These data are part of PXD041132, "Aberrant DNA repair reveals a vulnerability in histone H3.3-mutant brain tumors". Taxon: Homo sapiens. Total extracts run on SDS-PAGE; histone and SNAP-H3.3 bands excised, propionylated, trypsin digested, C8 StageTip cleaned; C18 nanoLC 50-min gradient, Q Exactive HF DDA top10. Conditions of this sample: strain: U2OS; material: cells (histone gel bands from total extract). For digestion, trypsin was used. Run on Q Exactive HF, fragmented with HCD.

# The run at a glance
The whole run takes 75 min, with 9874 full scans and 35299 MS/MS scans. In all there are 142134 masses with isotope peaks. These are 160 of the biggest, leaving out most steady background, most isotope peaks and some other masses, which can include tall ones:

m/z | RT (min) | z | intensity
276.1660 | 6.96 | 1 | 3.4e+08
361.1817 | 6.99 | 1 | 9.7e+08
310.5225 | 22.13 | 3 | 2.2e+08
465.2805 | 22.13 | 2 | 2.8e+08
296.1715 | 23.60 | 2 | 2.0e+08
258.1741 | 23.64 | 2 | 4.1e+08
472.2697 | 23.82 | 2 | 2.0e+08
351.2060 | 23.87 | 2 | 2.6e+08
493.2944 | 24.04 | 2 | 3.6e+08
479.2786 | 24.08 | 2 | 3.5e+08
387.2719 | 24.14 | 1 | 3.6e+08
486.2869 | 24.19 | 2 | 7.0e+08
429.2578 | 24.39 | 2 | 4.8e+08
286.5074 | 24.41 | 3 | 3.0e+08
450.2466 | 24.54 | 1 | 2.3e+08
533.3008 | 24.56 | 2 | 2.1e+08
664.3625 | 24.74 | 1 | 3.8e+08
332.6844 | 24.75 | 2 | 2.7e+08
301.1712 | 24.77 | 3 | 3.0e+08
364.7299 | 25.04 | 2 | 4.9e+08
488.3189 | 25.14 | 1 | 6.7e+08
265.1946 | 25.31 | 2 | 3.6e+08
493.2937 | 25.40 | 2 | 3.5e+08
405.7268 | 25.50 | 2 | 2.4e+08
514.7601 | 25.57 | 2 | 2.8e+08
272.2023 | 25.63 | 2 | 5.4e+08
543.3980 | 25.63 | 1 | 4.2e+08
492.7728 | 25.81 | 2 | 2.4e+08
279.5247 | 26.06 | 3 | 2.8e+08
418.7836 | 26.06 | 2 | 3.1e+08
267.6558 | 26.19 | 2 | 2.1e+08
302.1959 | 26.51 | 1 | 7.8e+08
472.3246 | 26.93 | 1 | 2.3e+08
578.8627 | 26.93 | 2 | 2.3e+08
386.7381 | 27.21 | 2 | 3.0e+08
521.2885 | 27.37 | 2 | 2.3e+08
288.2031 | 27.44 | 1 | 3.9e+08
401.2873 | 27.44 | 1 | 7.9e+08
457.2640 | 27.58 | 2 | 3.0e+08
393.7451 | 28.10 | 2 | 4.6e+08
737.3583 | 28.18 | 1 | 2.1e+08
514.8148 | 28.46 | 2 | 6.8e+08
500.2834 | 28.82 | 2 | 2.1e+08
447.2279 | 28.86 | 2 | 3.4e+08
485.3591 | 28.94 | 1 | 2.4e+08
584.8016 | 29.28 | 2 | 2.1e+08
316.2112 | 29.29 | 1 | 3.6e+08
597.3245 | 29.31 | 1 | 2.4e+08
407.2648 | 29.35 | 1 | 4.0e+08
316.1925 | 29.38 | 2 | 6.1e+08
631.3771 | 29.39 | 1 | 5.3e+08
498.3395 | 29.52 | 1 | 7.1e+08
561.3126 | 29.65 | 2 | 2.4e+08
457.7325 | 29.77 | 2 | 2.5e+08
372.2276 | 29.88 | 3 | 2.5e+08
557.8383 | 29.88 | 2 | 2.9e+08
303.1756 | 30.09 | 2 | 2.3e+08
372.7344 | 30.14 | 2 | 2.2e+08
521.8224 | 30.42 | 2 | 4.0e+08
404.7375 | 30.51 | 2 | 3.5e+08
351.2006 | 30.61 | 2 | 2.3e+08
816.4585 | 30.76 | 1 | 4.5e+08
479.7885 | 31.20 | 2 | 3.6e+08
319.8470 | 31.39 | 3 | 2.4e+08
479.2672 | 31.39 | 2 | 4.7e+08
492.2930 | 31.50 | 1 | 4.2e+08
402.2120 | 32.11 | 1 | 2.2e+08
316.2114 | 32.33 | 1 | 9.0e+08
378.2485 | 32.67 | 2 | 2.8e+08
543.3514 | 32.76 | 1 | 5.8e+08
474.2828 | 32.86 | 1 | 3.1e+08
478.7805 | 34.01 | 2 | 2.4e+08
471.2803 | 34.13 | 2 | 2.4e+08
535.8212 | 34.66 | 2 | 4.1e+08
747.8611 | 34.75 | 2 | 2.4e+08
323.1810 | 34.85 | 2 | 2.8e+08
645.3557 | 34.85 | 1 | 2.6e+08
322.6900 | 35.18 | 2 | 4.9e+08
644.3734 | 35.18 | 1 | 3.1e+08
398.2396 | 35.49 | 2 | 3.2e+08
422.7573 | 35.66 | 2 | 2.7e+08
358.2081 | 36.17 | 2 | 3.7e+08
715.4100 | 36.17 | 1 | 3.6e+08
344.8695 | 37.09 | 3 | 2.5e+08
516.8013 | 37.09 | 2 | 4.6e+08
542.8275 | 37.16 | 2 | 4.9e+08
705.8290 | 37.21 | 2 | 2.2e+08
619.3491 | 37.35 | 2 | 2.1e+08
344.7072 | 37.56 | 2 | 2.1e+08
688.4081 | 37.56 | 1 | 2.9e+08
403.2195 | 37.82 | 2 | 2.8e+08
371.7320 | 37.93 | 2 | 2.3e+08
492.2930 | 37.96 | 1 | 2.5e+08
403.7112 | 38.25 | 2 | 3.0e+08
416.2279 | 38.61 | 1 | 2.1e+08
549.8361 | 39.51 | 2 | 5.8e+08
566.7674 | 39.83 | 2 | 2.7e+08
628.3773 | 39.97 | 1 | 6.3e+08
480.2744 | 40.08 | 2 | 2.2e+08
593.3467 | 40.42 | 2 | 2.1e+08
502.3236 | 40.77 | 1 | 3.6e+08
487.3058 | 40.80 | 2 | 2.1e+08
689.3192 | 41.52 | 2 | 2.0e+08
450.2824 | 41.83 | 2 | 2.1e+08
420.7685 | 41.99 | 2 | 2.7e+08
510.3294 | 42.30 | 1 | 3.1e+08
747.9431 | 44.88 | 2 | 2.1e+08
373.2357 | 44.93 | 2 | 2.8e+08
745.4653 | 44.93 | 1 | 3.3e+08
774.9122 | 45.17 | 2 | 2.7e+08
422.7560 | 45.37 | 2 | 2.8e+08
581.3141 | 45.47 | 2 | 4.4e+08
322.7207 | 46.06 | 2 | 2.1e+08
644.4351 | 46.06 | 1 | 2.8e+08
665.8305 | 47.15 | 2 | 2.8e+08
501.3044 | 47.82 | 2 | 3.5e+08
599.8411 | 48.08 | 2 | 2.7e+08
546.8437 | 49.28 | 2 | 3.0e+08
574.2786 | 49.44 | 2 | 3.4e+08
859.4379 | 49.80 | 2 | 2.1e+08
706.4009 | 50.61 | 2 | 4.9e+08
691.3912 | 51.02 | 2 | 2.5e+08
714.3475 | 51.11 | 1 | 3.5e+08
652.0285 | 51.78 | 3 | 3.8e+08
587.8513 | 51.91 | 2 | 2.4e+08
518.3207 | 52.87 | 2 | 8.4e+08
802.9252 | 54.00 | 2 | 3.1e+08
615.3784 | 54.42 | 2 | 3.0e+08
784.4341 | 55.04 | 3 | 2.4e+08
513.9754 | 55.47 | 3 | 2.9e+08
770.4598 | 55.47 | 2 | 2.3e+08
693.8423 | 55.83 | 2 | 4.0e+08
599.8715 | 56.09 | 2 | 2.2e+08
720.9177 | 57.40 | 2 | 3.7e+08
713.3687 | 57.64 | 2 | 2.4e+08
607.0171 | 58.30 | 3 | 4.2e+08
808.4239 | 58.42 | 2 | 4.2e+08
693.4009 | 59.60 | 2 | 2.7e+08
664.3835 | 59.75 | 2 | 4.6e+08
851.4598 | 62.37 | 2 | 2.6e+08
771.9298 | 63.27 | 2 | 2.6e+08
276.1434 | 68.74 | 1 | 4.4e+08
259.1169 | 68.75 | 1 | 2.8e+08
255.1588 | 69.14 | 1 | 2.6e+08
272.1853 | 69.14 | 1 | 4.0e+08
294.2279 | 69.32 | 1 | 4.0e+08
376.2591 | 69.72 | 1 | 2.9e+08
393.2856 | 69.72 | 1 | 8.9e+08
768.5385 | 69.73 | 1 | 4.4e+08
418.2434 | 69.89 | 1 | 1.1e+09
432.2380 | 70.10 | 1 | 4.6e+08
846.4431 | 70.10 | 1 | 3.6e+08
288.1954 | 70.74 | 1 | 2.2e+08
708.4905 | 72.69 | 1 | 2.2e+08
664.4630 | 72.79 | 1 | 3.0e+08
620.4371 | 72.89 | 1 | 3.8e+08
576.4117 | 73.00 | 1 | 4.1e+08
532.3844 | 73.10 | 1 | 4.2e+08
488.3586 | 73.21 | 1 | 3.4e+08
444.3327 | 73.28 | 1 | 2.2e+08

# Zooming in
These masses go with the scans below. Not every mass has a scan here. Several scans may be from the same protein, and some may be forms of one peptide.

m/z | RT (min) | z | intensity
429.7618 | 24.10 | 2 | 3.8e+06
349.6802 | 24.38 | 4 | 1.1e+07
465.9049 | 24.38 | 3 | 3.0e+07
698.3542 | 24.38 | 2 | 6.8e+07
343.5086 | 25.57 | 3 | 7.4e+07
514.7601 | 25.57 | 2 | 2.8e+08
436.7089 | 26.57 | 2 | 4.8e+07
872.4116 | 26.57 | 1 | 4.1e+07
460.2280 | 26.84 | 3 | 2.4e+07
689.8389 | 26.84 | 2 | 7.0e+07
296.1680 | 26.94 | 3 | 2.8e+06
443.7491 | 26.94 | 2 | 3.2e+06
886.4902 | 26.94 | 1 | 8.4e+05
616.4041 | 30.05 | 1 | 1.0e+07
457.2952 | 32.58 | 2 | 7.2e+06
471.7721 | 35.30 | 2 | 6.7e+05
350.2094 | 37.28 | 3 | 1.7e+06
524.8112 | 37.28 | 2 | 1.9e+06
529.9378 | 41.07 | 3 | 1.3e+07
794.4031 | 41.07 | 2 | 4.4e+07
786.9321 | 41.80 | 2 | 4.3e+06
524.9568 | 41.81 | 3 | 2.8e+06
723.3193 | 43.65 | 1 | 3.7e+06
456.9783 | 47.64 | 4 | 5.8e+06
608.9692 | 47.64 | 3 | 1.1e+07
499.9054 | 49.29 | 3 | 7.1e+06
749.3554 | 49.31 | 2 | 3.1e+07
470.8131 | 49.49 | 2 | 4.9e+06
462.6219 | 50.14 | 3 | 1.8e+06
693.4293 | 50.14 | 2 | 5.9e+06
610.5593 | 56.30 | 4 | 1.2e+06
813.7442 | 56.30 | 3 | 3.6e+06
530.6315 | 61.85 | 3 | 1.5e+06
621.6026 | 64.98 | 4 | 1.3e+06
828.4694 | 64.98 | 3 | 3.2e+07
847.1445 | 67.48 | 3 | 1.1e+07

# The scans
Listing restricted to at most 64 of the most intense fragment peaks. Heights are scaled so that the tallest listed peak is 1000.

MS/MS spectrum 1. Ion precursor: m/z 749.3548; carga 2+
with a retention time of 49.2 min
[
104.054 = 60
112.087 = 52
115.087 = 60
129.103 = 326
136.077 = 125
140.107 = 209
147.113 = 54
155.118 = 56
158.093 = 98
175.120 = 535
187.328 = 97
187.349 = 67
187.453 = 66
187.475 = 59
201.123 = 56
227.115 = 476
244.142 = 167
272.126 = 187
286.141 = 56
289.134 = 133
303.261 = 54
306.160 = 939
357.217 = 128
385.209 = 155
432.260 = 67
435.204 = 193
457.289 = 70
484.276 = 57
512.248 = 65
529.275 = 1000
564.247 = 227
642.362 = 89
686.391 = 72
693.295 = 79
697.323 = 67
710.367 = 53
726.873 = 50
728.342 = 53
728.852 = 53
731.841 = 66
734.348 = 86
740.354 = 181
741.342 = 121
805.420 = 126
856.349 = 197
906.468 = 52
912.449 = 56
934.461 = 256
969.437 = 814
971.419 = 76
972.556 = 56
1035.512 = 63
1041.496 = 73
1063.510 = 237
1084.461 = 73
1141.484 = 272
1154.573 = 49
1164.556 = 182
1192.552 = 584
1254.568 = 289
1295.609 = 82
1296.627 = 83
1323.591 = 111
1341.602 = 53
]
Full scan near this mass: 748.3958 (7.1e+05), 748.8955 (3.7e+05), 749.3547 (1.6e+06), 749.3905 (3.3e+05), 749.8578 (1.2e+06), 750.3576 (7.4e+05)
Likeliest peptide: SRLGDLYEEEMR
P(correct): 0.99
Assigned peaks: y1+ +R 175.120, y2+ +M 306.160, y3+ +E 435.204, y4+ +E 564.247, y5+ +E 693.295, y6+ +Y 856.349, y7+ +L 969.437, y8+ +D 1084.461, y9+ +G 1141.484, y10+ +L 1254.568, b2+ +SR 244.142, b5+ +LGD 529.275, b6+ +L 642.362, b7+ +Y 805.420, b8+ +E 934.461, b9+ +E 1063.510, b10+ +E 1192.552, b11+ +M 1323.591, y1-NH3+ 158.093, y2-NH3+ 289.134, y11-NH3++ 697.323, b2-NH3+ 227.115, b5-NH3+ 512.248, a8+ 906.468, a9+ 1035.512, a10+ 1164.556, precursor-H2O++ 740.354, internal LGD 286.141, immonium M 104.054, immonium R-NH3 112.087, immonium Y 136.077

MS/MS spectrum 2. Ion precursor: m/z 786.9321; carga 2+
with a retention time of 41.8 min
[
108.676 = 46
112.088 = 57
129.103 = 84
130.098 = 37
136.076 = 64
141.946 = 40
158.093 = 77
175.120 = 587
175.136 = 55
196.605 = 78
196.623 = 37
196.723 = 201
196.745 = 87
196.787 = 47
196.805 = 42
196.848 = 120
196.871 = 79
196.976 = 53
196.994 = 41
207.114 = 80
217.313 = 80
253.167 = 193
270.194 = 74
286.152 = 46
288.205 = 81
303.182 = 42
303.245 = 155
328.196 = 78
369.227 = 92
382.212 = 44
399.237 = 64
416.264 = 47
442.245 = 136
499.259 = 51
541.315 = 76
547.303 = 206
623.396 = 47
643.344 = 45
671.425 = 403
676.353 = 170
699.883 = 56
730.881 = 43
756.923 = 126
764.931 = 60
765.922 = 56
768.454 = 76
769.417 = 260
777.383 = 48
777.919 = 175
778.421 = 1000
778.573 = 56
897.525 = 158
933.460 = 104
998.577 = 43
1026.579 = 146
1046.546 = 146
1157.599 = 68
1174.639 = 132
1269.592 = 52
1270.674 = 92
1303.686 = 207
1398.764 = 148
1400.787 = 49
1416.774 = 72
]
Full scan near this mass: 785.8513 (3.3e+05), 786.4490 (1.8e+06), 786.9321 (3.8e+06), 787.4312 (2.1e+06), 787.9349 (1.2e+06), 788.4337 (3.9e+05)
Likeliest peptide: LREKLQEEMLQR
P(correct): 0.99
Assigned peaks: y1+ +R 175.120, y2+ +Q 303.182, y3+ +L 416.264, y4+ +M 547.303, y5+ +E 676.353, y7+ +QE 933.460, y8+ +L 1046.546, y9+ +K 1174.639, y10+ +E 1303.686, b2+ +LR 270.194, b3+ +E 399.237, b7+ 897.525, b8+ +E 1026.579, b9+ +M 1157.599, b10+ +L 1270.674, b11+ +Q 1398.764, b11++ 699.883, y1-NH3+ 158.093, y2-NH3+ 286.152, y10-H2O++ 643.344, b2-NH3+ 253.167, b3-NH3+ 382.212, b5-NH3+ 623.396, a8+ 998.577, precursor-H2O++ 777.919, precursor-NH3++ 778.421, immonium R-NH3 112.088

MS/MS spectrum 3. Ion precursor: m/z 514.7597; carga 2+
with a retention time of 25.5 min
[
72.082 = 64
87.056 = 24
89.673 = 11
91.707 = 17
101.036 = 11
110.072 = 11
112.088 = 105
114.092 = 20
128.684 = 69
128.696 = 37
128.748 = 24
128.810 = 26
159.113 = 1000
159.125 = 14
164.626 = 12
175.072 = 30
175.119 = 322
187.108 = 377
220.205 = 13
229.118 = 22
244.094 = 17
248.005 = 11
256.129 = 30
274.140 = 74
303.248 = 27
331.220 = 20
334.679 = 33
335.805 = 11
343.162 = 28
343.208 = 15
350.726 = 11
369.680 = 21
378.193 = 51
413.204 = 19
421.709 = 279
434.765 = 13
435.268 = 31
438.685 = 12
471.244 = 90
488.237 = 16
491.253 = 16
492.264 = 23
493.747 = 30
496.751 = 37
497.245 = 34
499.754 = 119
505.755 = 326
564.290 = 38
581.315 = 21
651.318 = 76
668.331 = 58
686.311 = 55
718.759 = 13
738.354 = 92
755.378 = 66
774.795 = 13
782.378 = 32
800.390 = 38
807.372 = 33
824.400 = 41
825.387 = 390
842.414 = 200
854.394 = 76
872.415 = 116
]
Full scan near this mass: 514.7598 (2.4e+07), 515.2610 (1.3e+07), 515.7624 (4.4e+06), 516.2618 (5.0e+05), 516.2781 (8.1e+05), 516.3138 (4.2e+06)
Likeliest peptide: SVSSSSYRR
P(correct): 0.99
Assigned peaks: y1+ +R 175.119, y2+ +R 331.220, y4+ +SY 581.315, y5++ +S 334.679, y6+ +S 755.378, y6++ 378.193, y7+ +S 842.414, y7++ 421.709, y8++ +V 471.244, b2+ +SV 187.108, b3+ +S 274.140, b8+ 854.394, y4-NH3+ 564.290, y5-NH3+ 651.318, y6-NH3+ 738.354, y6-NH3++ 369.680, y7-H2O+ 824.400, y7-NH3+ 825.387, b3-H2O+ 256.129, b4-H2O+ 343.162, a2+ 159.113, precursor-H2O++ 505.755, internal SS 175.072, immonium V 72.082, immonium R-NH3 112.088

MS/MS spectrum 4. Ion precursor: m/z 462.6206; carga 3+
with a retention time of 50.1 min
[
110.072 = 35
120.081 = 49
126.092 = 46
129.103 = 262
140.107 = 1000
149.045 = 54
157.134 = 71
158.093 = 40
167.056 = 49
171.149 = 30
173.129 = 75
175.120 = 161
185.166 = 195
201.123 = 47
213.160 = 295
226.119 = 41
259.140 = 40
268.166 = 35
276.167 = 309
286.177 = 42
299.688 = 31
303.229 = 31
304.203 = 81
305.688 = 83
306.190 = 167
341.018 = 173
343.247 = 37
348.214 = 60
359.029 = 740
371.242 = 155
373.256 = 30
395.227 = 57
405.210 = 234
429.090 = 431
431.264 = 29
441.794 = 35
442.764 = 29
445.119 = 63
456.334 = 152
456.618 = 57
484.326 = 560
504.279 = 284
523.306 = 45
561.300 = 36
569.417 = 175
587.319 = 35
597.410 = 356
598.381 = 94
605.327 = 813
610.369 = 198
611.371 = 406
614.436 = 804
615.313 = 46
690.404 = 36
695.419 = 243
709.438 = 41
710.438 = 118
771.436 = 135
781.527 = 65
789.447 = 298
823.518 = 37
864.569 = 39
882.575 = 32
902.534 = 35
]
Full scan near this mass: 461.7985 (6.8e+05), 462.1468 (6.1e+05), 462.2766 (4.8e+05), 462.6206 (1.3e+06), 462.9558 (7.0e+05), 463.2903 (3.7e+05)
Likeliest peptide: RTLLIK[Propionyl]TVETR
P(correct): 0.90
Assigned peaks: y1+ +R 175.120, y2+ +T 276.167, y3+ +E 405.210, y4+ +V 504.279, y5+ +T 605.327, y6+ +K[Propionyl] 789.447, y6++ 395.227, y7+ +I 902.534, b3+ +RTL 371.242, b4+ +L 484.326, b5+ +I 597.410, b6+ +K[Propionyl] 781.527, b7+ +T 882.575, b7++ 441.794, y1-NH3+ 158.093, y2-NH3+ 259.140, y5-H2O+ 587.319, y6-H2O+ 771.436, y7-H2O++ 442.764, b7-H2O+ 864.569, a3+ 343.247, a4+ 456.334, a5+ 569.417, precursor-H2O+++ 456.618

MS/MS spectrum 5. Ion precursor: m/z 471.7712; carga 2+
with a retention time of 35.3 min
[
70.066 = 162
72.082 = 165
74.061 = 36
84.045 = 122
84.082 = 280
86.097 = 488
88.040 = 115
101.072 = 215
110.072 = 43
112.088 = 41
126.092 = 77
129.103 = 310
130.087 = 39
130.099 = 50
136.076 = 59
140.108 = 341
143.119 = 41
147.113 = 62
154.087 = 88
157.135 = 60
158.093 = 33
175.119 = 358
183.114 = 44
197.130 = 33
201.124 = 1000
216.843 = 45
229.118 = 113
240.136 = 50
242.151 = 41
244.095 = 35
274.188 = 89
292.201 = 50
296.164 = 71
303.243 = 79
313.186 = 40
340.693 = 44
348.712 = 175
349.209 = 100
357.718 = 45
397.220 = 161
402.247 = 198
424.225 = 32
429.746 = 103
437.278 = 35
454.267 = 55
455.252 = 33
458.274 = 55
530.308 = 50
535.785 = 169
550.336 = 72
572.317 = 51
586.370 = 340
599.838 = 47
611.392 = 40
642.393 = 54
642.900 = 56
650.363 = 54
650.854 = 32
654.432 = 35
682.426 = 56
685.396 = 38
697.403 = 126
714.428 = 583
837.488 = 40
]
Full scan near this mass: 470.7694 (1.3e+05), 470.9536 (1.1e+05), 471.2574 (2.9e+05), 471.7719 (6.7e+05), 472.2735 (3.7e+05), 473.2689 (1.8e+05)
Likeliest peptide: DIQK[Propionyl]QVR
P(correct): 0.90
Assigned peaks: y1+ +R 175.119, y2+ +V 274.188, y3+ +Q 402.247, y4+ +K[Propionyl] 586.370, y5+ +Q 714.428, y5++ 357.718, b2+ +DI 229.118, y1-NH3+ 158.093, y5-NH3+ 697.403, a1+ 88.040, a2+ 201.124, internal IQ 242.151, internal QK[Propionyl] 313.186, immonium V 72.082, immonium Q-NH3 84.045, immonium L/I 86.097, immonium Q 101.072, immonium R-NH3 112.088

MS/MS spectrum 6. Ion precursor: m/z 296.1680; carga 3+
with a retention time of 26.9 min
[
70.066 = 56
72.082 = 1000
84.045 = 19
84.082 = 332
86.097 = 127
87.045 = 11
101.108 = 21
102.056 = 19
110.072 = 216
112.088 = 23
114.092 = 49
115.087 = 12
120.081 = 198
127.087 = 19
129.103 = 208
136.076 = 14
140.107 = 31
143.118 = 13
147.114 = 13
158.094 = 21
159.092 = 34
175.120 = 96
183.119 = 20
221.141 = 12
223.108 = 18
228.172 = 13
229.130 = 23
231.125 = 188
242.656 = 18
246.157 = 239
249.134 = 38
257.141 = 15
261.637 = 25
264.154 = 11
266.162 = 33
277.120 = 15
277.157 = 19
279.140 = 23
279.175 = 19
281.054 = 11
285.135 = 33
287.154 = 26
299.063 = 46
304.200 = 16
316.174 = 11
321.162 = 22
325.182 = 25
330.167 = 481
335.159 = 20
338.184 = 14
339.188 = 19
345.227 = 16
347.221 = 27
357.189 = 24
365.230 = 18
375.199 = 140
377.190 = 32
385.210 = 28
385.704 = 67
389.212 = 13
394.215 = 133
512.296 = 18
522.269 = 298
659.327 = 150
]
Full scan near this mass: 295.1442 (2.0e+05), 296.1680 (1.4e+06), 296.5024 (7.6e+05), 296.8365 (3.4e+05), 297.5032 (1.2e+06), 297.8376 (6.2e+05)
Likeliest peptide: VKHFEAR
P(correct): 0.99
Assigned peaks: y1+ +R 175.120, y2+ +A 246.157, y3+ +E 375.199, y4+ +F 522.269, y4++ 261.637, y5+ +H 659.327, y5++ 330.167, y6++ +K 394.215, b2+ +VK 228.172, b3+ +H 365.230, b3++ 183.119, b4+ +F 512.296, y1-NH3+ 158.094, y2-NH3+ 229.130, y3-H2O+ 357.189, y5-H2O++ 321.162, y6-H2O++ 385.210, y6-NH3++ 385.704, b3-H2O+ 347.221, internal HF-CO 257.141, internal KH 266.162, internal FE 277.120, internal HF 285.135, immonium V 72.082, immonium E-H2O 84.045, immonium K-NH3 84.082, immonium K 101.108, immonium E 102.056, immonium H 110.072, immonium R-NH3 112.088, immonium F 120.081

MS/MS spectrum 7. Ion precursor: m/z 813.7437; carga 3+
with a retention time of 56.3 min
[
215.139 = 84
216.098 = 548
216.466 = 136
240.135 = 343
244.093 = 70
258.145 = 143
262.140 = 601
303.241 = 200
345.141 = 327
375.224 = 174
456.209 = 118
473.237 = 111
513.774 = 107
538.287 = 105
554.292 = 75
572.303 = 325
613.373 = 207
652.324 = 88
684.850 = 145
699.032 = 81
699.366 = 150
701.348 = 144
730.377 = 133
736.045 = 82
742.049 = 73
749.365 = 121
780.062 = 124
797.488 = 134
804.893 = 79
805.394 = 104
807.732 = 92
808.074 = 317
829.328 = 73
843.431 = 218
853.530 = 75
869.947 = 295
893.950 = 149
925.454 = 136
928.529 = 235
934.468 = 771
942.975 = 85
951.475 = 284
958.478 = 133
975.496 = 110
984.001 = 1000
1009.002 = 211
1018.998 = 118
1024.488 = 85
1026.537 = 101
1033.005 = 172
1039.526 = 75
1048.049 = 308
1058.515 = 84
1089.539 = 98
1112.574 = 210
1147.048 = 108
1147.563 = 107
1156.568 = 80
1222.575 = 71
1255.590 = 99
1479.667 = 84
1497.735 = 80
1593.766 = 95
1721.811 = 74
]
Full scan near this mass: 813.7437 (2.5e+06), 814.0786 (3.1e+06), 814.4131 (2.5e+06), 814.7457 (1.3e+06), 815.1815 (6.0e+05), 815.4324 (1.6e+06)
Likeliest peptide: TNEKVELQELNDRFANYIDK
P(correct): 0.99
Assigned peaks: y2+ +DK 262.140, y3+ +I 375.224, y4+ +Y 538.287, y5+ +N 652.324, y8+ +RFA 1026.537, y8++ 513.774, y11++ +LND 684.850, y12+ +E 1497.735, y12++ 749.365, y14++ +LQ 869.947, y15++ +E 934.468, y16++ +V 984.001, y17++ +K 1048.049, y17+++ 699.032, y18++ +E 1112.574, y18+++ 742.049, y19+++ +N 780.062, b2+ +TN 216.098, b3+ +E 345.141, b4+ +K 473.237, b5+ +V 572.303, b6+ +E 701.348, b16++ 951.475, b17++ +Y 1033.005, b18++ +I 1089.539, b19++ +D 1147.048, y13-NH3++ 804.893, y16-NH3++ 975.496, y17-NH3++ 1039.526, b4-NH3+ 456.209, b5-H2O+ 554.292, b8-NH3+ 925.454, b17-NH3++ 1024.488, precursor-H2O+++ 807.732, precursor-NH3+++ 808.074, internal EK-H2O 240.135, internal NE 244.093, internal EK 258.145, y17+++ M+1 699.366, y13-NH3++ M+1 805.394

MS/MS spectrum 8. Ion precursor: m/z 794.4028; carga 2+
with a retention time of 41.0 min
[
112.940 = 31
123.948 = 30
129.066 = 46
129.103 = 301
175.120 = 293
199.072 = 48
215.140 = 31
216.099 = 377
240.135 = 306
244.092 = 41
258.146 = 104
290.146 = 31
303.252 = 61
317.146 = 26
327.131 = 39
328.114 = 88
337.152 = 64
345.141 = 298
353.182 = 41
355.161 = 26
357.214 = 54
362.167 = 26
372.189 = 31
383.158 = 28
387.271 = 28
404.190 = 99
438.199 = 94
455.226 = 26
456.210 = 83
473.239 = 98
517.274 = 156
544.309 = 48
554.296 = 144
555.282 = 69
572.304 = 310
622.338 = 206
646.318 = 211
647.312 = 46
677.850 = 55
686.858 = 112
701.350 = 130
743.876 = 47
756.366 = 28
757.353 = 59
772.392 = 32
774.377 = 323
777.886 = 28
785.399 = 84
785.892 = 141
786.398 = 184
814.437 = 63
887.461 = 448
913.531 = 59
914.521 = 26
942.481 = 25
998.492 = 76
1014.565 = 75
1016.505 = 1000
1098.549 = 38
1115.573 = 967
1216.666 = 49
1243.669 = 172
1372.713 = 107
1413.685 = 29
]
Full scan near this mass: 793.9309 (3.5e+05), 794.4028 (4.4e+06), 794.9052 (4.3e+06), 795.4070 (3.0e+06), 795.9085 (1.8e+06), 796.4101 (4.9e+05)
Relative to scan 7, the neutral mass is about 851.42 Da lighter. The peaks in common include that scan's b2+, b3+, b4+, b5+ and b6+. Shifted by that mass, divided by the ion's charge: scan 7's y8+ to 175.120 (y1+ here), y12+ to 646.318 (y5+ here), y17++ to 622.338 (y10++ here), y18++ to 686.858 (y11++ here).
Likeliest peptide: TNEKVELQELNDR
P(correct): 0.99
Assigned peaks: y1+ +R 175.120, y2+ +D 290.146, y3+ +N 404.190, y4+ +L 517.274, y5+ +E 646.318, y6+ +Q 774.377, y7+ +L 887.461, y8+ +E 1016.505, y9+ +V 1115.573, y10+ +K 1243.669, y10++ 622.338, y11+ +E 1372.713, y11++ 686.858, y12++ +N 743.876, b2+ +TN 216.099, b3+ +E 345.141, b4+ +K 473.239, b5+ +V 572.304, b6+ +E 701.350, b7+ +L 814.437, b12+ 1413.685, y6-H2O+ 756.366, y6-NH3+ 757.353, y8-H2O+ 998.492, y9-NH3+ 1098.549, y11-H2O++ 677.850, b2-NH3+ 199.072, b3-H2O+ 327.131, b3-NH3+ 328.114, b4-H2O+ 455.226, b4-NH3+ 456.210, b5-H2O+ 554.296, b5-NH3+ 555.282, a3+ 317.146, a5+ 544.309, precursor-H2O++ 785.399, precursor-NH3++ 785.892, internal EK-H2O 240.135, internal NE 244.092, internal EK 258.146, internal EKV 357.214, internal NEK 372.189, precursor-NH3++ M+1 786.398

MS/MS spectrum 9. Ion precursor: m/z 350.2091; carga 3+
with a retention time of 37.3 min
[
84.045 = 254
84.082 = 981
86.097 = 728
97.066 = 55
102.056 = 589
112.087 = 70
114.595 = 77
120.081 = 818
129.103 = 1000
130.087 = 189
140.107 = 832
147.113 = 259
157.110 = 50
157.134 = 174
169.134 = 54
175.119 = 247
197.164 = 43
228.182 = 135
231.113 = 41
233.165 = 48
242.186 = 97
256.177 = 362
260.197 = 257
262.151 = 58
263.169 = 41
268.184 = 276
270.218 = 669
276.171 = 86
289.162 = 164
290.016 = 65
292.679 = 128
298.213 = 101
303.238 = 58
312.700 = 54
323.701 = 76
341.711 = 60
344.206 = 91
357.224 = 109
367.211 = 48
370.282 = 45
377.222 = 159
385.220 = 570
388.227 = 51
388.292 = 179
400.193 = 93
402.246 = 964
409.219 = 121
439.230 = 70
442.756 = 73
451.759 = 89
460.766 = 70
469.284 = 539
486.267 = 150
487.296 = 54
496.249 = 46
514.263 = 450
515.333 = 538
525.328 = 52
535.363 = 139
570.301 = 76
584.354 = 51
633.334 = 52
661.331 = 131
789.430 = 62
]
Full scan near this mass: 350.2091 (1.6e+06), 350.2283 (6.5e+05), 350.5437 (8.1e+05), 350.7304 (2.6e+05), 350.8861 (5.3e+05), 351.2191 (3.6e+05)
Likeliest peptide: RVEEFKLK
P(correct): 0.99
Assigned peaks: y1+ +K 147.113, y2+ +L 260.197, y3+ +K 388.292, y4+ +F 535.363, y4++ 268.184, b2+ +RV 256.177, b3+ +E 385.220, b4+ +E 514.263, b5+ +F 661.331, b6+ +K 789.430, b7++ +L 451.759, y1-H2O+ 129.103, y1-NH3+ 130.087, y2-H2O+ 242.186, y3-H2O+ 370.282, y5-H2O++ 323.701, b3-H2O+ 367.211, b4-H2O+ 496.249, b7-H2O++ 442.756, a2+ 228.182, a3+ 357.224, a4+ 486.267, a5+ 633.334, precursor-H2O+++ 344.206, immonium E-H2O 84.045, immonium K-NH3 84.082, immonium L/I 86.097, immonium E 102.056, immonium R-NH3 112.087, immonium F 120.081

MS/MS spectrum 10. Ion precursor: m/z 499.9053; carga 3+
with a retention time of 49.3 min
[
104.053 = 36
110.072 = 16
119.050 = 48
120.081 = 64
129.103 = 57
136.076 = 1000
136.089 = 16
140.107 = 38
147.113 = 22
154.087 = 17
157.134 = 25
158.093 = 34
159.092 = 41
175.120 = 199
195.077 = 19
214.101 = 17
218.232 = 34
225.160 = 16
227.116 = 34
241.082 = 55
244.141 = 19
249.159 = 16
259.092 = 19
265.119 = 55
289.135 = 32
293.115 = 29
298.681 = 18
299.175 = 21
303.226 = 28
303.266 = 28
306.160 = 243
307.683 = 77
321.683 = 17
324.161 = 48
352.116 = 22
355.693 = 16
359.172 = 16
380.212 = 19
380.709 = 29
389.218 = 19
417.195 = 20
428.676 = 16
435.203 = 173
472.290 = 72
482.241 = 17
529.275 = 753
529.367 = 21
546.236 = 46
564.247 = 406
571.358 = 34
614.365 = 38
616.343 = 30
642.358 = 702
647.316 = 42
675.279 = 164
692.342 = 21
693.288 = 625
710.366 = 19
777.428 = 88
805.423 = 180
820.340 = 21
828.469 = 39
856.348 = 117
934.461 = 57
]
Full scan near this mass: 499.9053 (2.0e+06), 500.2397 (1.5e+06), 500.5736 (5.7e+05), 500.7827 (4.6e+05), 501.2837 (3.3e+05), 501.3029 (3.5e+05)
The same neutral mass as scan 1, in a different charge state and at about the same time. Recurring here: scan 1's b7+, b8+, y1+, y2+, y3+, y4+, y5+ and y6+.
Likeliest peptide: SRLGDLYEEEMR
P(correct): 0.99
Assigned peaks: y1+ +R 175.120, y2+ +M 306.160, y3+ +E 435.203, y4+ +E 564.247, y5+ +E 693.288, y6+ +Y 856.348, y6++ 428.676, b2+ +SR 244.141, b5+ +LGD 529.275, b6+ +L 642.358, b6++ 321.683, b7+ +Y 805.423, b8+ +E 934.461, y1-NH3+ 158.093, y2-NH3+ 289.135, y3-H2O+ 417.195, y4-H2O+ 546.236, y5-H2O+ 675.279, b2-NH3+ 227.116, a6+ 614.365, a7+ 777.428, internal EE-H2O 241.082, internal EE 259.092, internal YE-CO 265.119, internal YE 293.115, immonium M 104.053, immonium Y 136.076

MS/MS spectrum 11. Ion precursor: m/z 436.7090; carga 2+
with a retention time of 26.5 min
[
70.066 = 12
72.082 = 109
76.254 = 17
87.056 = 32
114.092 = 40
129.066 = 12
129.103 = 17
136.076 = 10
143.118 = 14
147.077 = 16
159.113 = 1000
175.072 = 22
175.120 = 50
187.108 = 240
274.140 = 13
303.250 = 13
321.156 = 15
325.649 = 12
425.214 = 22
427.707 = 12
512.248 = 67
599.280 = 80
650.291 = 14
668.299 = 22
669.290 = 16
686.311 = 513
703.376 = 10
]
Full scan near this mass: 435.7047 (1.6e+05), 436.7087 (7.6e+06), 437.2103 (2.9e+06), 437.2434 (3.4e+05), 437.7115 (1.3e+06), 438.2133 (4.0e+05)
Against scan 3, this peptide measures about 156.10 Da lighter. The peaks in common include that scan's b2+, b3+ and y1+. Shifted by that mass: scan 3's y4+ to 425.214 (y3+ here), y6+ to 599.280 (y5+ here), y7+ to 686.311 (y6+ here).
Likeliest peptide: SVSSSSYR
P(correct): 0.99
Assigned peaks: y1+ +R 175.120, y3+ +SY 425.214, y4+ +S 512.248, y5+ +S 599.280, y6+ +S 686.311, b2+ +SV 187.108, b3+ +S 274.140, y2-NH3+ 321.156, y6-H2O+ 668.299, y6-NH3+ 669.290, a2+ 159.113, precursor-H2O++ 427.707, internal SS-CO 147.077, internal SS 175.072, immonium V 72.082, immonium Y 136.076

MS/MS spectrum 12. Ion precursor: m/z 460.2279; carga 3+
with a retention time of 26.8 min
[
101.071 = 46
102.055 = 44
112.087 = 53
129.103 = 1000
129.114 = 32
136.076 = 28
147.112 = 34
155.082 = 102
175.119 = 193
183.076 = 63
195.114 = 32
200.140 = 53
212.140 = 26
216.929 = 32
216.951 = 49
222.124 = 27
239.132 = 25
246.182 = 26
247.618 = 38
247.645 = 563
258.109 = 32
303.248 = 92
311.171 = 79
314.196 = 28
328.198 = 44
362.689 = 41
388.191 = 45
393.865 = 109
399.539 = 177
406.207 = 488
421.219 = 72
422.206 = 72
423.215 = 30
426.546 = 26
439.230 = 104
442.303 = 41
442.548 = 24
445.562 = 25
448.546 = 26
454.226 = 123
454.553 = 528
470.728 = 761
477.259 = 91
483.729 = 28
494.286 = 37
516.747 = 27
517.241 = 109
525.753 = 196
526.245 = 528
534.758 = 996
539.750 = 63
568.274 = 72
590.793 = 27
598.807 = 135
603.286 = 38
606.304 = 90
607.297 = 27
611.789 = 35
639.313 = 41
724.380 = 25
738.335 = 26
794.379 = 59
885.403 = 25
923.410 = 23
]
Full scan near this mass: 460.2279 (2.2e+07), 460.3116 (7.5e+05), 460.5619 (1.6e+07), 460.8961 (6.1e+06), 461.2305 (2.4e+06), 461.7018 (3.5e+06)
Likeliest peptide: [Gln->pyro-Glu]-QAKQESTEYRR
P(correct): 0.99
Assigned peaks: y1+ +R 175.119, y3+ +YR 494.286, y3++ 247.645, y5+ +TE 724.380, y5++ 362.689, y6++ +S 406.207, y7++ +E 470.728, y8++ +Q 534.758, y9++ +K 598.807, y9+++ 399.539, y10+++ +A 423.215, b2+ +[Gln->pyro-Glu]-QA 183.076, b3+ +K 311.171, b4+ +Q 439.230, b5+ +E 568.274, b8+ +STE 885.403, y2-NH3+ 314.196, y3-NH3+ 477.259, y3-NH3++ 239.132, y4-NH3+ 606.304, y6-NH3+ 794.379, y8-H2O++ 525.753, y8-NH3++ 526.245, b4-H2O+ 421.219, b4-NH3+ 422.206, b7-H2O+ 738.335, a2+ 155.082, precursor-H2O+++ 454.226, precursor-NH3+++ 454.553, internal AK 200.140, internal QE 258.109, internal AKQ 328.198, immonium Q 101.071, immonium E 102.055, immonium R-NH3 112.087, immonium R 129.114, immonium Y 136.076

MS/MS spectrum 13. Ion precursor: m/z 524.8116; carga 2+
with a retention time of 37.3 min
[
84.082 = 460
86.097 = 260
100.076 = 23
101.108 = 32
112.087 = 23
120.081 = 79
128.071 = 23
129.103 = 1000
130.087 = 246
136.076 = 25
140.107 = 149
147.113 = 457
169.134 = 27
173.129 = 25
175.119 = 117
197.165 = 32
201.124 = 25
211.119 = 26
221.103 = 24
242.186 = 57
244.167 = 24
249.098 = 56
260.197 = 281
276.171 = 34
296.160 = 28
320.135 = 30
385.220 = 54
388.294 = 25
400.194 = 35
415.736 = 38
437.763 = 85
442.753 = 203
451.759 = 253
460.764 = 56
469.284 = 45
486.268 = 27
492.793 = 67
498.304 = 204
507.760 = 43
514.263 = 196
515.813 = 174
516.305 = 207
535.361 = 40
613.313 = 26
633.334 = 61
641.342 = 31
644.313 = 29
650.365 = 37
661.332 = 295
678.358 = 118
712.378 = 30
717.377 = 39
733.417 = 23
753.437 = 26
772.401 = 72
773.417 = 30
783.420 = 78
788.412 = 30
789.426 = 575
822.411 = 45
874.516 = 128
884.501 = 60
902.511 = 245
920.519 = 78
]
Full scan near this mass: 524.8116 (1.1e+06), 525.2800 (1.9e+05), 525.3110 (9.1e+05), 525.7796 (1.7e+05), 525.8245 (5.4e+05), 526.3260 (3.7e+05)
Same neutral mass as scan 9, at another charge and at about the same time. The peaks in common include scan 9's b4+, b5+, b6+, b7++, y1+, y2+, y3+ and y4+.
Likeliest peptide: RVEEFKLK
P(correct): 0.99
Assigned peaks: y1+ +K 147.113, y2+ +L 260.197, y3+ +K 388.294, y4+ +F 535.361, b3+ +RVE 385.220, b4+ +E 514.263, b5+ +F 661.332, b6+ +K 789.426, b7+ +L 902.511, b7++ 451.759, y1-H2O+ 129.103, y1-NH3+ 130.087, y2-H2O+ 242.186, b6-NH3+ 772.401, b7-H2O+ 884.501, b7-H2O++ 442.753, a4+ 486.268, a5+ 633.334, a7+ 874.516, internal FK 276.171, immonium K-NH3 84.082, immonium L/I 86.097, immonium K 101.108, immonium R-NH3 112.087, immonium F 120.081
Another precursor seems to contribute: ARGDLGAFSR [z=2] - y1+ 175.119, b4+ 400.194, b7+ 641.342, y6+ 650.365, y8+ 822.411

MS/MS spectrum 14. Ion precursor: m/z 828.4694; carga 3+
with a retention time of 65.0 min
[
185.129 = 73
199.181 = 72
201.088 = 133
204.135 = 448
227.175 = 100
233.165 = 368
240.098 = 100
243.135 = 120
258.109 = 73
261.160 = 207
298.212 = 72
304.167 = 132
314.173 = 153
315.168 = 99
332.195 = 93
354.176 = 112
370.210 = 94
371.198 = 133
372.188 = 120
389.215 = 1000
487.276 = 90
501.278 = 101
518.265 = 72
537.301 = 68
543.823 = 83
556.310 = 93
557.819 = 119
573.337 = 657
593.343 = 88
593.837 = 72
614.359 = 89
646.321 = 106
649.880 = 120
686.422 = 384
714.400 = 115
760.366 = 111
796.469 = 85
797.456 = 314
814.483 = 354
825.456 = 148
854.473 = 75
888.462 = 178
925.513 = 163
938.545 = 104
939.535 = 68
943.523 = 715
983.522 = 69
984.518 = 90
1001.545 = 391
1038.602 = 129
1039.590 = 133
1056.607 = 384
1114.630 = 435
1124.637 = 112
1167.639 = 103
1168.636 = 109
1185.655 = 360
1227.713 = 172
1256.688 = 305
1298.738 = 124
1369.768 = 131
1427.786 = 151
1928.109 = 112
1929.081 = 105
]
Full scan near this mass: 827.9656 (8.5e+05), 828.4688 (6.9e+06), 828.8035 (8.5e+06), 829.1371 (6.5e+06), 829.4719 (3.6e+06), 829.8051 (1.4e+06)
Likeliest peptide: FLEQQNKILLAELEQLK[Propionyl]GQGK
P(correct): 0.90
Assigned peaks: y2+ +GK 204.135, y3+ +Q 332.195, y4+ +G 389.215, y5+ +K[Propionyl] 573.337, y6+ +L 686.422, y7+ +Q 814.483, y8+ +E 943.523, y9+ +L 1056.607, y10+ +E 1185.655, y11+ +A 1256.688, y12+ +L 1369.768, b2+ +FL 261.160, b4+ +EQ 518.265, b5+ +Q 646.321, b6+ +N 760.366, b7+ +K 888.462, b8+ +I 1001.545, b8++ 501.278, b9+ +L 1114.630, b9++ 557.819, b10+ +L 1227.713, b10++ 614.359, b11+ +A 1298.738, b11++ 649.880, b12+ +E 1427.786, b12++ 714.400, y3-NH3+ 315.168, y5-NH3+ 556.310, y7-NH3+ 797.456, y8-H2O+ 925.513, y9-H2O+ 1038.602, y9-NH3+ 1039.590, y10-H2O+ 1167.639, y10-NH3+ 1168.636, b3-H2O+ 372.188, b8-NH3+ 984.518, a2+ 233.165, internal LA 185.129, internal IL-CO 199.181, internal AE 201.088, internal IL 227.175, internal EQ-H2O 240.098, internal LE 243.135, internal EQ 258.109, internal LK[Propionyl] 298.212, internal LAE 314.173, internal K[Propionyl]GQ 370.210

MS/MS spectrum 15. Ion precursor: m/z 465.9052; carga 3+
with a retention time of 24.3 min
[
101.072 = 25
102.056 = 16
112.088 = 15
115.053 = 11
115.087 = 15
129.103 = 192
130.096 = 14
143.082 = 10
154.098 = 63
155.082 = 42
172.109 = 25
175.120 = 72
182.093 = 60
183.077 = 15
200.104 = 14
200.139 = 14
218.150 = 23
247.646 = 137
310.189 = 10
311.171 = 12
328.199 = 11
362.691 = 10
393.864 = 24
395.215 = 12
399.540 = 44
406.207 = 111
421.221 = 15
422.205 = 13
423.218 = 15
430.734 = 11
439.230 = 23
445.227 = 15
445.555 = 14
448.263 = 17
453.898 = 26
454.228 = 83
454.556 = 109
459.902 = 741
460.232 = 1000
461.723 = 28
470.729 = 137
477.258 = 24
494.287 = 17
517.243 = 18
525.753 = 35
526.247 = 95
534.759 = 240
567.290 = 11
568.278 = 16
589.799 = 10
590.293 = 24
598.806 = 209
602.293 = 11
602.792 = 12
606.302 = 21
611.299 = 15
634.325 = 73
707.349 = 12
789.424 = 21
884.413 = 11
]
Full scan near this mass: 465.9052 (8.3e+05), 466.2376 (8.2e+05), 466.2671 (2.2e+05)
Against scan 12, the neutral mass is about 17.03 Da heavier. The peaks in common include scan 12's y3++, y5++, y6++, y7++, y8++, y9++, y9+++ and y10+++. Moved by the same mass: that scan's b2+ to 200.104, b3+ to 328.199.
Likeliest peptide: QAKQESTEYRR
P(correct): 0.99
Assigned peaks: y1+ +R 175.120, y3+ +YR 494.287, y3++ 247.646, y5++ +TE 362.691, y6++ +S 406.207, y7++ +E 470.729, y8++ +Q 534.759, y9++ +K 598.806, y9+++ 399.540, y10++ +A 634.325, y10+++ 423.218, b2+ +QA 200.104, b3+ +K 328.199, b10++ 611.299, y3-NH3+ 477.258, y4-NH3+ 606.302, y5-NH3+ 707.349, y7-H2O++ 461.723, y8-H2O++ 525.753, y8-NH3++ 526.247, y9-H2O++ 589.799, y9-NH3++ 590.293, b2-H2O+ 182.093, b2-NH3+ 183.077, b3-H2O+ 310.189, b3-NH3+ 311.171, b4-NH3+ 439.230, b5-H2O+ 567.290, b5-NH3+ 568.278, b8-H2O+ 884.413, b10-H2O++ 602.293, a1+ 101.072, a2+ 172.109, precursor-H2O+++ 459.902, precursor-NH3+++ 460.232, internal AK 200.139, immonium E 102.056, immonium R-NH3 112.088, b10-H2O++ M+1 602.792

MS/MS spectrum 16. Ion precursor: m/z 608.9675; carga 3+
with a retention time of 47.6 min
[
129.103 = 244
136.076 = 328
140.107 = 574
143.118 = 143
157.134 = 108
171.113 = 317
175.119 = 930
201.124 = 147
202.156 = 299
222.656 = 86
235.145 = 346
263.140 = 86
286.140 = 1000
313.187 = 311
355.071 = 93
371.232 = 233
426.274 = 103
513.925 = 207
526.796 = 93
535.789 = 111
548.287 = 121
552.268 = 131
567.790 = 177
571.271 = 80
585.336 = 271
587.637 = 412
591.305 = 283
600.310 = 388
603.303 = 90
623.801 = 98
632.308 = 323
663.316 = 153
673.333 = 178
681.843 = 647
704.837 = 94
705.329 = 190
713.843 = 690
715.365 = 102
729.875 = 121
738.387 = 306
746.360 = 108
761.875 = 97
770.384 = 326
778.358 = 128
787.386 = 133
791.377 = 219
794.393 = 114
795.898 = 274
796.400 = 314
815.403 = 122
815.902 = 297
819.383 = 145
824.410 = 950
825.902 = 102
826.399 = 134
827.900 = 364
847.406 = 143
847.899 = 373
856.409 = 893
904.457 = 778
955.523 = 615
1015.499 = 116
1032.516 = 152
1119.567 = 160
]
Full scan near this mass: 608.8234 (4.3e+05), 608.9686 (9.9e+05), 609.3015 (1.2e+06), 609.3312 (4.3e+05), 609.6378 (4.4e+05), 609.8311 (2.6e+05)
Likeliest peptide: LGDLYEEEM[Oxidation]RELRR
P(correct): 0.99
Assigned peaks: y1+ +R 175.119, y3++ +LR 222.656, y8++ 567.790, y9++ +E 632.308, y10++ +Y 713.843, y11++ +L 770.384, y11+++ 513.925, y12++ +D 827.900, y12+++ 552.268, y13++ +G 856.409, y13+++ 571.271, b2+ +LG 171.113, b3+ +D 286.140, b13++ 825.902, y8-CH4SO++ 535.789, y9-CH4SO++ 600.310, y9-NH3++ 623.801, y10-CH4SO++ 681.843, y10-H2O++ 704.837, y10-NH3++ 705.329, y11-CH4SO++ 738.387, y11-NH3++ 761.875, y12-CH4SO++ 795.898, y12-NH3++ 819.383, y13-CH4SO++ 824.410, y13-H2O++ 847.406, y13-NH3++ 847.899, a2+ 143.118, precursor-CH4SO+++ 587.637, immonium Y 136.076, y12-CH4SO++ M+1 796.400, b13++ M+1 826.399

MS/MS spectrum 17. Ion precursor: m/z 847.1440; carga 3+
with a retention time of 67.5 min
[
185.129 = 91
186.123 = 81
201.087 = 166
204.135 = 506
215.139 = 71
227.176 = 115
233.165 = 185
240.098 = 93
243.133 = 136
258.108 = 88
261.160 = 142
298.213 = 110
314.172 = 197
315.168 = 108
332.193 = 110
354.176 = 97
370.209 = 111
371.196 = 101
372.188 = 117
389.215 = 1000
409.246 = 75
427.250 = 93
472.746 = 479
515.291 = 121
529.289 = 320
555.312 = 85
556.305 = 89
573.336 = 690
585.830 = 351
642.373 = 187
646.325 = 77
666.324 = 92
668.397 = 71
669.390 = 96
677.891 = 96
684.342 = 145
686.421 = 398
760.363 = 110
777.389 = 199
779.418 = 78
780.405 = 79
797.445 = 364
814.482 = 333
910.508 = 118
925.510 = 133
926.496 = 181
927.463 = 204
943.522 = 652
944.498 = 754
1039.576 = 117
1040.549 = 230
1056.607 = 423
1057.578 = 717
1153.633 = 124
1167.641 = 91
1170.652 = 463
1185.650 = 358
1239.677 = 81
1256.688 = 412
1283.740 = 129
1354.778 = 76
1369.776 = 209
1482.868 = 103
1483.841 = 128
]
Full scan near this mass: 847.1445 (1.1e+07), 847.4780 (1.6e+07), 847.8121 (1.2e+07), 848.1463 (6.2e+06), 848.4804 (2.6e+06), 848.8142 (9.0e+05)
Compared with scan 14, the neutral mass is about 56.02 Da heavier. Recurring here: that scan's y5+, y6+, y7+, y8+, y9+, y10+, y11+ and y12+. Shifted by that mass, divided by the ion's charge: that scan's b8+ to 1057.578, b8++ to 529.289, b9+ to 1170.652, b9++ to 585.830, b10+ to 1283.740.
Likeliest peptide: FLEQQNK[Propionyl]ILLAELEQLK[Propionyl]GQGK
P(correct): 0.85
Competing matches: other 0.15
Assigned peaks: y2+ +GK 204.135, y3+ +Q 332.193, y4+ +G 389.215, y5+ +K[Propionyl] 573.336, y6+ +L 686.421, y7+ +Q 814.482, y8+ +E 943.522, y9+ +L 1056.607, y10+ +E 1185.650, y11+ +A 1256.688, y12+ +L 1369.776, y13+ +L 1482.868, b2+ +FL 261.160, b5+ +EQQ 646.325, b6+ +N 760.363, b7++ +K[Propionyl] 472.746, b8+ +I 1057.578, b8++ 529.289, b9+ +L 1170.652, b9++ 585.830, b10+ +L 1283.740, b10++ 642.373, b11+ +A 1354.778, b11++ 677.891, y2-H2O+ 186.123, y3-NH3+ 315.168, y5-NH3+ 556.305, y6-NH3+ 669.390, y7-NH3+ 797.445, y8-H2O+ 925.510, y8-NH3+ 926.496, y10-H2O+ 1167.641, b3-H2O+ 372.188, b7-NH3+ 927.463, b8-NH3+ 1040.549, b9-NH3+ 1153.633, a2+ 233.165, internal LA 185.129, internal AE 201.087, internal LE-CO 215.139, internal IL 227.176, internal EQ-H2O 240.098, internal LE 243.133, internal EQ 258.108, internal K[Propionyl]I 298.213, internal LAE 314.172, internal K[Propionyl]GQ 370.209, internal LEQ 371.196, internal EQLK[Propionyl] 555.312

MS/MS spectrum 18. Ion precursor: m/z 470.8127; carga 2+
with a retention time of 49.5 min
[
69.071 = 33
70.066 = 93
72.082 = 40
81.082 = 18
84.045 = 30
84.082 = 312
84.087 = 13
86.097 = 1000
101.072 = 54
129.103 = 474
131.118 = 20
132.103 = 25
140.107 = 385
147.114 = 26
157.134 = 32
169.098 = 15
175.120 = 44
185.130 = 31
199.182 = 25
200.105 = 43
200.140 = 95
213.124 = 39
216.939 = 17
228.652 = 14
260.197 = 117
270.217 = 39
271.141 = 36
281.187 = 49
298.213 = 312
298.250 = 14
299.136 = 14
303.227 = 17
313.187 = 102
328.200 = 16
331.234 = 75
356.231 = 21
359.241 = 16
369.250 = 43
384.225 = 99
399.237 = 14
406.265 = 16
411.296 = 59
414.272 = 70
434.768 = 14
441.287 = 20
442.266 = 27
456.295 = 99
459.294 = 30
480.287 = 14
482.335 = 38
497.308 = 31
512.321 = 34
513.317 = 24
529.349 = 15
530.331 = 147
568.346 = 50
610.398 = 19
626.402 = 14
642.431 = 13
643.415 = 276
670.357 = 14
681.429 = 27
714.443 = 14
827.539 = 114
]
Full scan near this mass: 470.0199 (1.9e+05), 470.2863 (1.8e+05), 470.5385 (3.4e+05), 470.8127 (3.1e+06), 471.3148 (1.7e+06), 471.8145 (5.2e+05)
Likeliest peptide: IK[Propionyl]LAQAKL
P(correct): 0.90
Assigned peaks: y1+ +L 132.103, y2+ +K 260.197, y3+ +A 331.234, y4+ +Q 459.294, y5+ +A 530.331, y6+ +L 643.415, y7+ +K[Propionyl] 827.539, y7++ 414.272, b2+ +IK[Propionyl] 298.213, b3+ +L 411.296, b4+ +A 482.335, b5+ +Q 610.398, b6+ +A 681.429, y4-NH3+ 442.266, b2-NH3+ 281.187, a2+ 270.217, internal LA-CO 157.134, internal LA 185.130, internal AQ 200.105, internal AK 200.140, internal AQA 271.141, internal LAQ 313.187, internal QAK 328.200, internal K[Propionyl]LA 369.250, internal LAQA 384.225, internal AQAK 399.237, internal K[Propionyl]LAQ 497.308, immonium Q-NH3 84.045, immonium K-NH3 84.082, immonium L/I 86.097, immonium Q 101.072

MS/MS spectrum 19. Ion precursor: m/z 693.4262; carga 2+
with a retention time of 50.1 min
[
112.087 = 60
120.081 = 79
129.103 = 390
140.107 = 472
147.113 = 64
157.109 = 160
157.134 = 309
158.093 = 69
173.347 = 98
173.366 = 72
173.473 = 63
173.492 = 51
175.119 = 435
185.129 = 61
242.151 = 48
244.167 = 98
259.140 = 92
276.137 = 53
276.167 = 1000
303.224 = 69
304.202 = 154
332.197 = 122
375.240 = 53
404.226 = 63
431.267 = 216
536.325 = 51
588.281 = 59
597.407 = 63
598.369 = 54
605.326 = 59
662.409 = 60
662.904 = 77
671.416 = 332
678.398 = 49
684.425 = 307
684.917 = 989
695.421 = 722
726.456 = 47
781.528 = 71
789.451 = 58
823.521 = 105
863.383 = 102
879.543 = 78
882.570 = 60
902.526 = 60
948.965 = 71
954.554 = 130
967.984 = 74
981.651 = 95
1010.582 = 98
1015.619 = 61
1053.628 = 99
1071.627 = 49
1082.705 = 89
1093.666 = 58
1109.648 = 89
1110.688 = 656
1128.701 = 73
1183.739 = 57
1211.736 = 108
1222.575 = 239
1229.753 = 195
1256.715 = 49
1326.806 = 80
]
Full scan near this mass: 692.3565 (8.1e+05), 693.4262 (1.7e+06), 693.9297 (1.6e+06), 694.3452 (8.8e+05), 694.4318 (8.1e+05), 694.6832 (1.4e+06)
The same neutral mass as scan 4, in a different charge state and at about the same time. Shared peaks include scan 4's b5+, b6+, b7+, y1+, y2+, y5+, y6+ and y7+.
Likeliest peptide: RTLLIK[Propionyl]TVETR
P(correct): 0.90
Assigned peaks: y1+ +R 175.119, y2+ +T 276.167, y5+ +TVE 605.326, y6+ +K[Propionyl] 789.451, y7+ +I 902.526, y8+ +L 1015.619, y9+ +L 1128.701, y10+ +T 1229.753, b5+ 597.407, b6+ +K[Propionyl] 781.528, b7+ +T 882.570, b8+ +V 981.651, b9+ +E 1110.688, b10+ +T 1211.736, y1-H2O+ 157.109, y1-NH3+ 158.093, y2-NH3+ 259.140, b9-NH3+ 1093.666, a10+ 1183.739, precursor-H2O++ 684.425, precursor-NH3++ 684.917, immonium R-NH3 112.087

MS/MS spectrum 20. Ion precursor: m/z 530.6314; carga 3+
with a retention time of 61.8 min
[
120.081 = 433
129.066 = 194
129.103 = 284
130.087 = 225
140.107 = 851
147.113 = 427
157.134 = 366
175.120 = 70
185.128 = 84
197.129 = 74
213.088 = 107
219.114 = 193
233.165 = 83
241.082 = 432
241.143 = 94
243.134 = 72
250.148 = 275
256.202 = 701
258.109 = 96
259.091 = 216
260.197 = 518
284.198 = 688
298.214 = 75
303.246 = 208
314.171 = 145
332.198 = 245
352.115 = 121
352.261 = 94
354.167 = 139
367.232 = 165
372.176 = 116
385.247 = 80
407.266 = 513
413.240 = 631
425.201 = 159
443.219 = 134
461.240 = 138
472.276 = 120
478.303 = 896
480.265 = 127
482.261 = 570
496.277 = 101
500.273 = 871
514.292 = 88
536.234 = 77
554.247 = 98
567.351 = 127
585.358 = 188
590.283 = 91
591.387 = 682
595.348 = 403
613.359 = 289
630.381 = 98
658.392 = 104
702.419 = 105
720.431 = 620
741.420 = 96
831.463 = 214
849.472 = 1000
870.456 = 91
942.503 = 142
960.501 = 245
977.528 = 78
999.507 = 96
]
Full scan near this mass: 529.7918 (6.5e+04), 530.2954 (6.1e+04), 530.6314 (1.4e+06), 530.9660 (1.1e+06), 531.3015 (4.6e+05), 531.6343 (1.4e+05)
Likeliest peptide: [Propionyl]-KVESLQEEIAFLK
P(correct): 0.75
Competing matches: K[Propionyl]VESLQEEIAFLK 0.15
Assigned peaks, assuming the first: y1+ +K 147.113, y2+ +L 260.197, y3+ +F 407.266, y4+ +A 478.303, y5+ +I 591.387, y6+ +E 720.431, y7+ +E 849.472, y8+ +Q 977.528, b1+ +[Propionyl]-K 185.128, b2+ +V 284.198, b3+ +E 413.240, b4+ +S 500.273, b5+ +L 613.359, b6+ +Q 741.420, b7+ +E 870.456, b8+ +E 999.507, y1-H2O+ 129.103, y1-NH3+ 130.087, y6-H2O+ 702.419, y7-H2O+ 831.463, y8-NH3+ 960.501, y8-H2O++ 480.265, b4-H2O+ 482.261, b5-H2O+ 595.348, a1+ 157.134, a2+ 256.202, a3+ 385.247, a4+ 472.276, a5+ 585.358, internal AF 219.114, internal EE-H2O 241.082, internal EI 243.134, internal QE 258.109, internal EE 259.091, internal EIA 314.171, internal IAF 332.198, internal EEI-H2O 354.167, internal EEI 372.176, internal EIAF 461.240, immonium F 120.081

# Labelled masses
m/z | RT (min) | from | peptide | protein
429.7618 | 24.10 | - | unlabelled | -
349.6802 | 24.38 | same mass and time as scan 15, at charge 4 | QAKQESTEYRR | VIM
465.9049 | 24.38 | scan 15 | QAKQESTEYRR | VIM
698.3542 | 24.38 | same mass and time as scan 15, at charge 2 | QAKQESTEYRR | VIM
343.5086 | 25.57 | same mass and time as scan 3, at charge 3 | SVSSSSYRR | VIM
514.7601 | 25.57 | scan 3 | SVSSSSYRR | VIM
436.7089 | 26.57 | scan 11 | SVSSSSYR | VIM
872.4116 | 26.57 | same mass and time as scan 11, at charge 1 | SVSSSSYR | VIM
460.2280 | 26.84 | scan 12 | [Gln->pyro-Glu]-QAKQESTEYRR | VIM
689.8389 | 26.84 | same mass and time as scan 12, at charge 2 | [Gln->pyro-Glu]-QAKQESTEYRR | VIM
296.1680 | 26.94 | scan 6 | VKHFEAR | DHCR24
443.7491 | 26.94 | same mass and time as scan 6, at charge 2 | VKHFEAR | DHCR24
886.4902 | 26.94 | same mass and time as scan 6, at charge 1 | VKHFEAR | DHCR24
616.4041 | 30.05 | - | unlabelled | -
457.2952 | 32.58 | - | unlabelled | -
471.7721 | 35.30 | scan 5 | DIQK[Propionyl]QVR | DHCR24
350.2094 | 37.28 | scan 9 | RVEEFKLK | IDH1 (or a close relative)
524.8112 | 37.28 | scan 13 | RVEEFKLK | IDH1 (or a close relative)
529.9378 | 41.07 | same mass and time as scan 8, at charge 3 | TNEKVELQELNDR | VIM (or a close relative)
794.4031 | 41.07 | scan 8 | TNEKVELQELNDR | VIM (or a close relative)
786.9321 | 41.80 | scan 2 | LREKLQEEMLQR | VIM
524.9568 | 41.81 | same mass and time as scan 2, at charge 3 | LREKLQEEMLQR | VIM
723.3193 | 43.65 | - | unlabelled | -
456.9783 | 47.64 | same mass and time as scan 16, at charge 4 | LGDLYEEEM[Oxidation]RELRR | VIM
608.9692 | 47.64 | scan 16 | LGDLYEEEM[Oxidation]RELRR | VIM
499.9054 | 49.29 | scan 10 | SRLGDLYEEEMR | VIM
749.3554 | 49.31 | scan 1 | SRLGDLYEEEMR | VIM
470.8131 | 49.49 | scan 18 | IK[Propionyl]LAQAKL | IDH1
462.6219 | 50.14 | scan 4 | RTLLIK[Propionyl]TVETR | VIM
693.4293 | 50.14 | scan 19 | RTLLIK[Propionyl]TVETR | VIM
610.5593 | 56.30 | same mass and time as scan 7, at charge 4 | TNEKVELQELNDRFANYIDK | VIM
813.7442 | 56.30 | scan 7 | TNEKVELQELNDRFANYIDK | VIM
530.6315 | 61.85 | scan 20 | [Propionyl]-KVESLQEEIAFLK (site uncertain) | VIM
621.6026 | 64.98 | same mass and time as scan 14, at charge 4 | FLEQQNKILLAELEQLK[Propionyl]GQGK | VIM
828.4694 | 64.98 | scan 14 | FLEQQNKILLAELEQLK[Propionyl]GQGK | VIM
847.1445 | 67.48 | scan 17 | FLEQQNK[Propionyl]ILLAELEQLK[Propionyl]GQGK | VIM

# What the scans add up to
- Scans 1, 2, 3, 4, 7, 8, 10, 11, 12, 14, 15, 16, 17, 19 and 20: 11 peptides of Vimentin (VIM, P08670). These scans cover residues 5-13, 101-120, 123-159, 185-196, 223-235, 311-321 and 440-450 of its 466 residues. 1 of the peptides could also come from a close relative.
- Scans 5 and 6: 2 peptides of Delta(24)-sterol reductase (DHCR24, Q15392). These scans cover residues 73-79 and 445-451 of its 516 residues.
- Scans 9, 13 and 18: 2 peptides of Isocitrate dehydrogenase [NADP] cytoplasmic (IDH1, O75874). These scans cover residues 82-89 and 407-414 of its 414 residues. 1 of the peptides could also come from a close relative.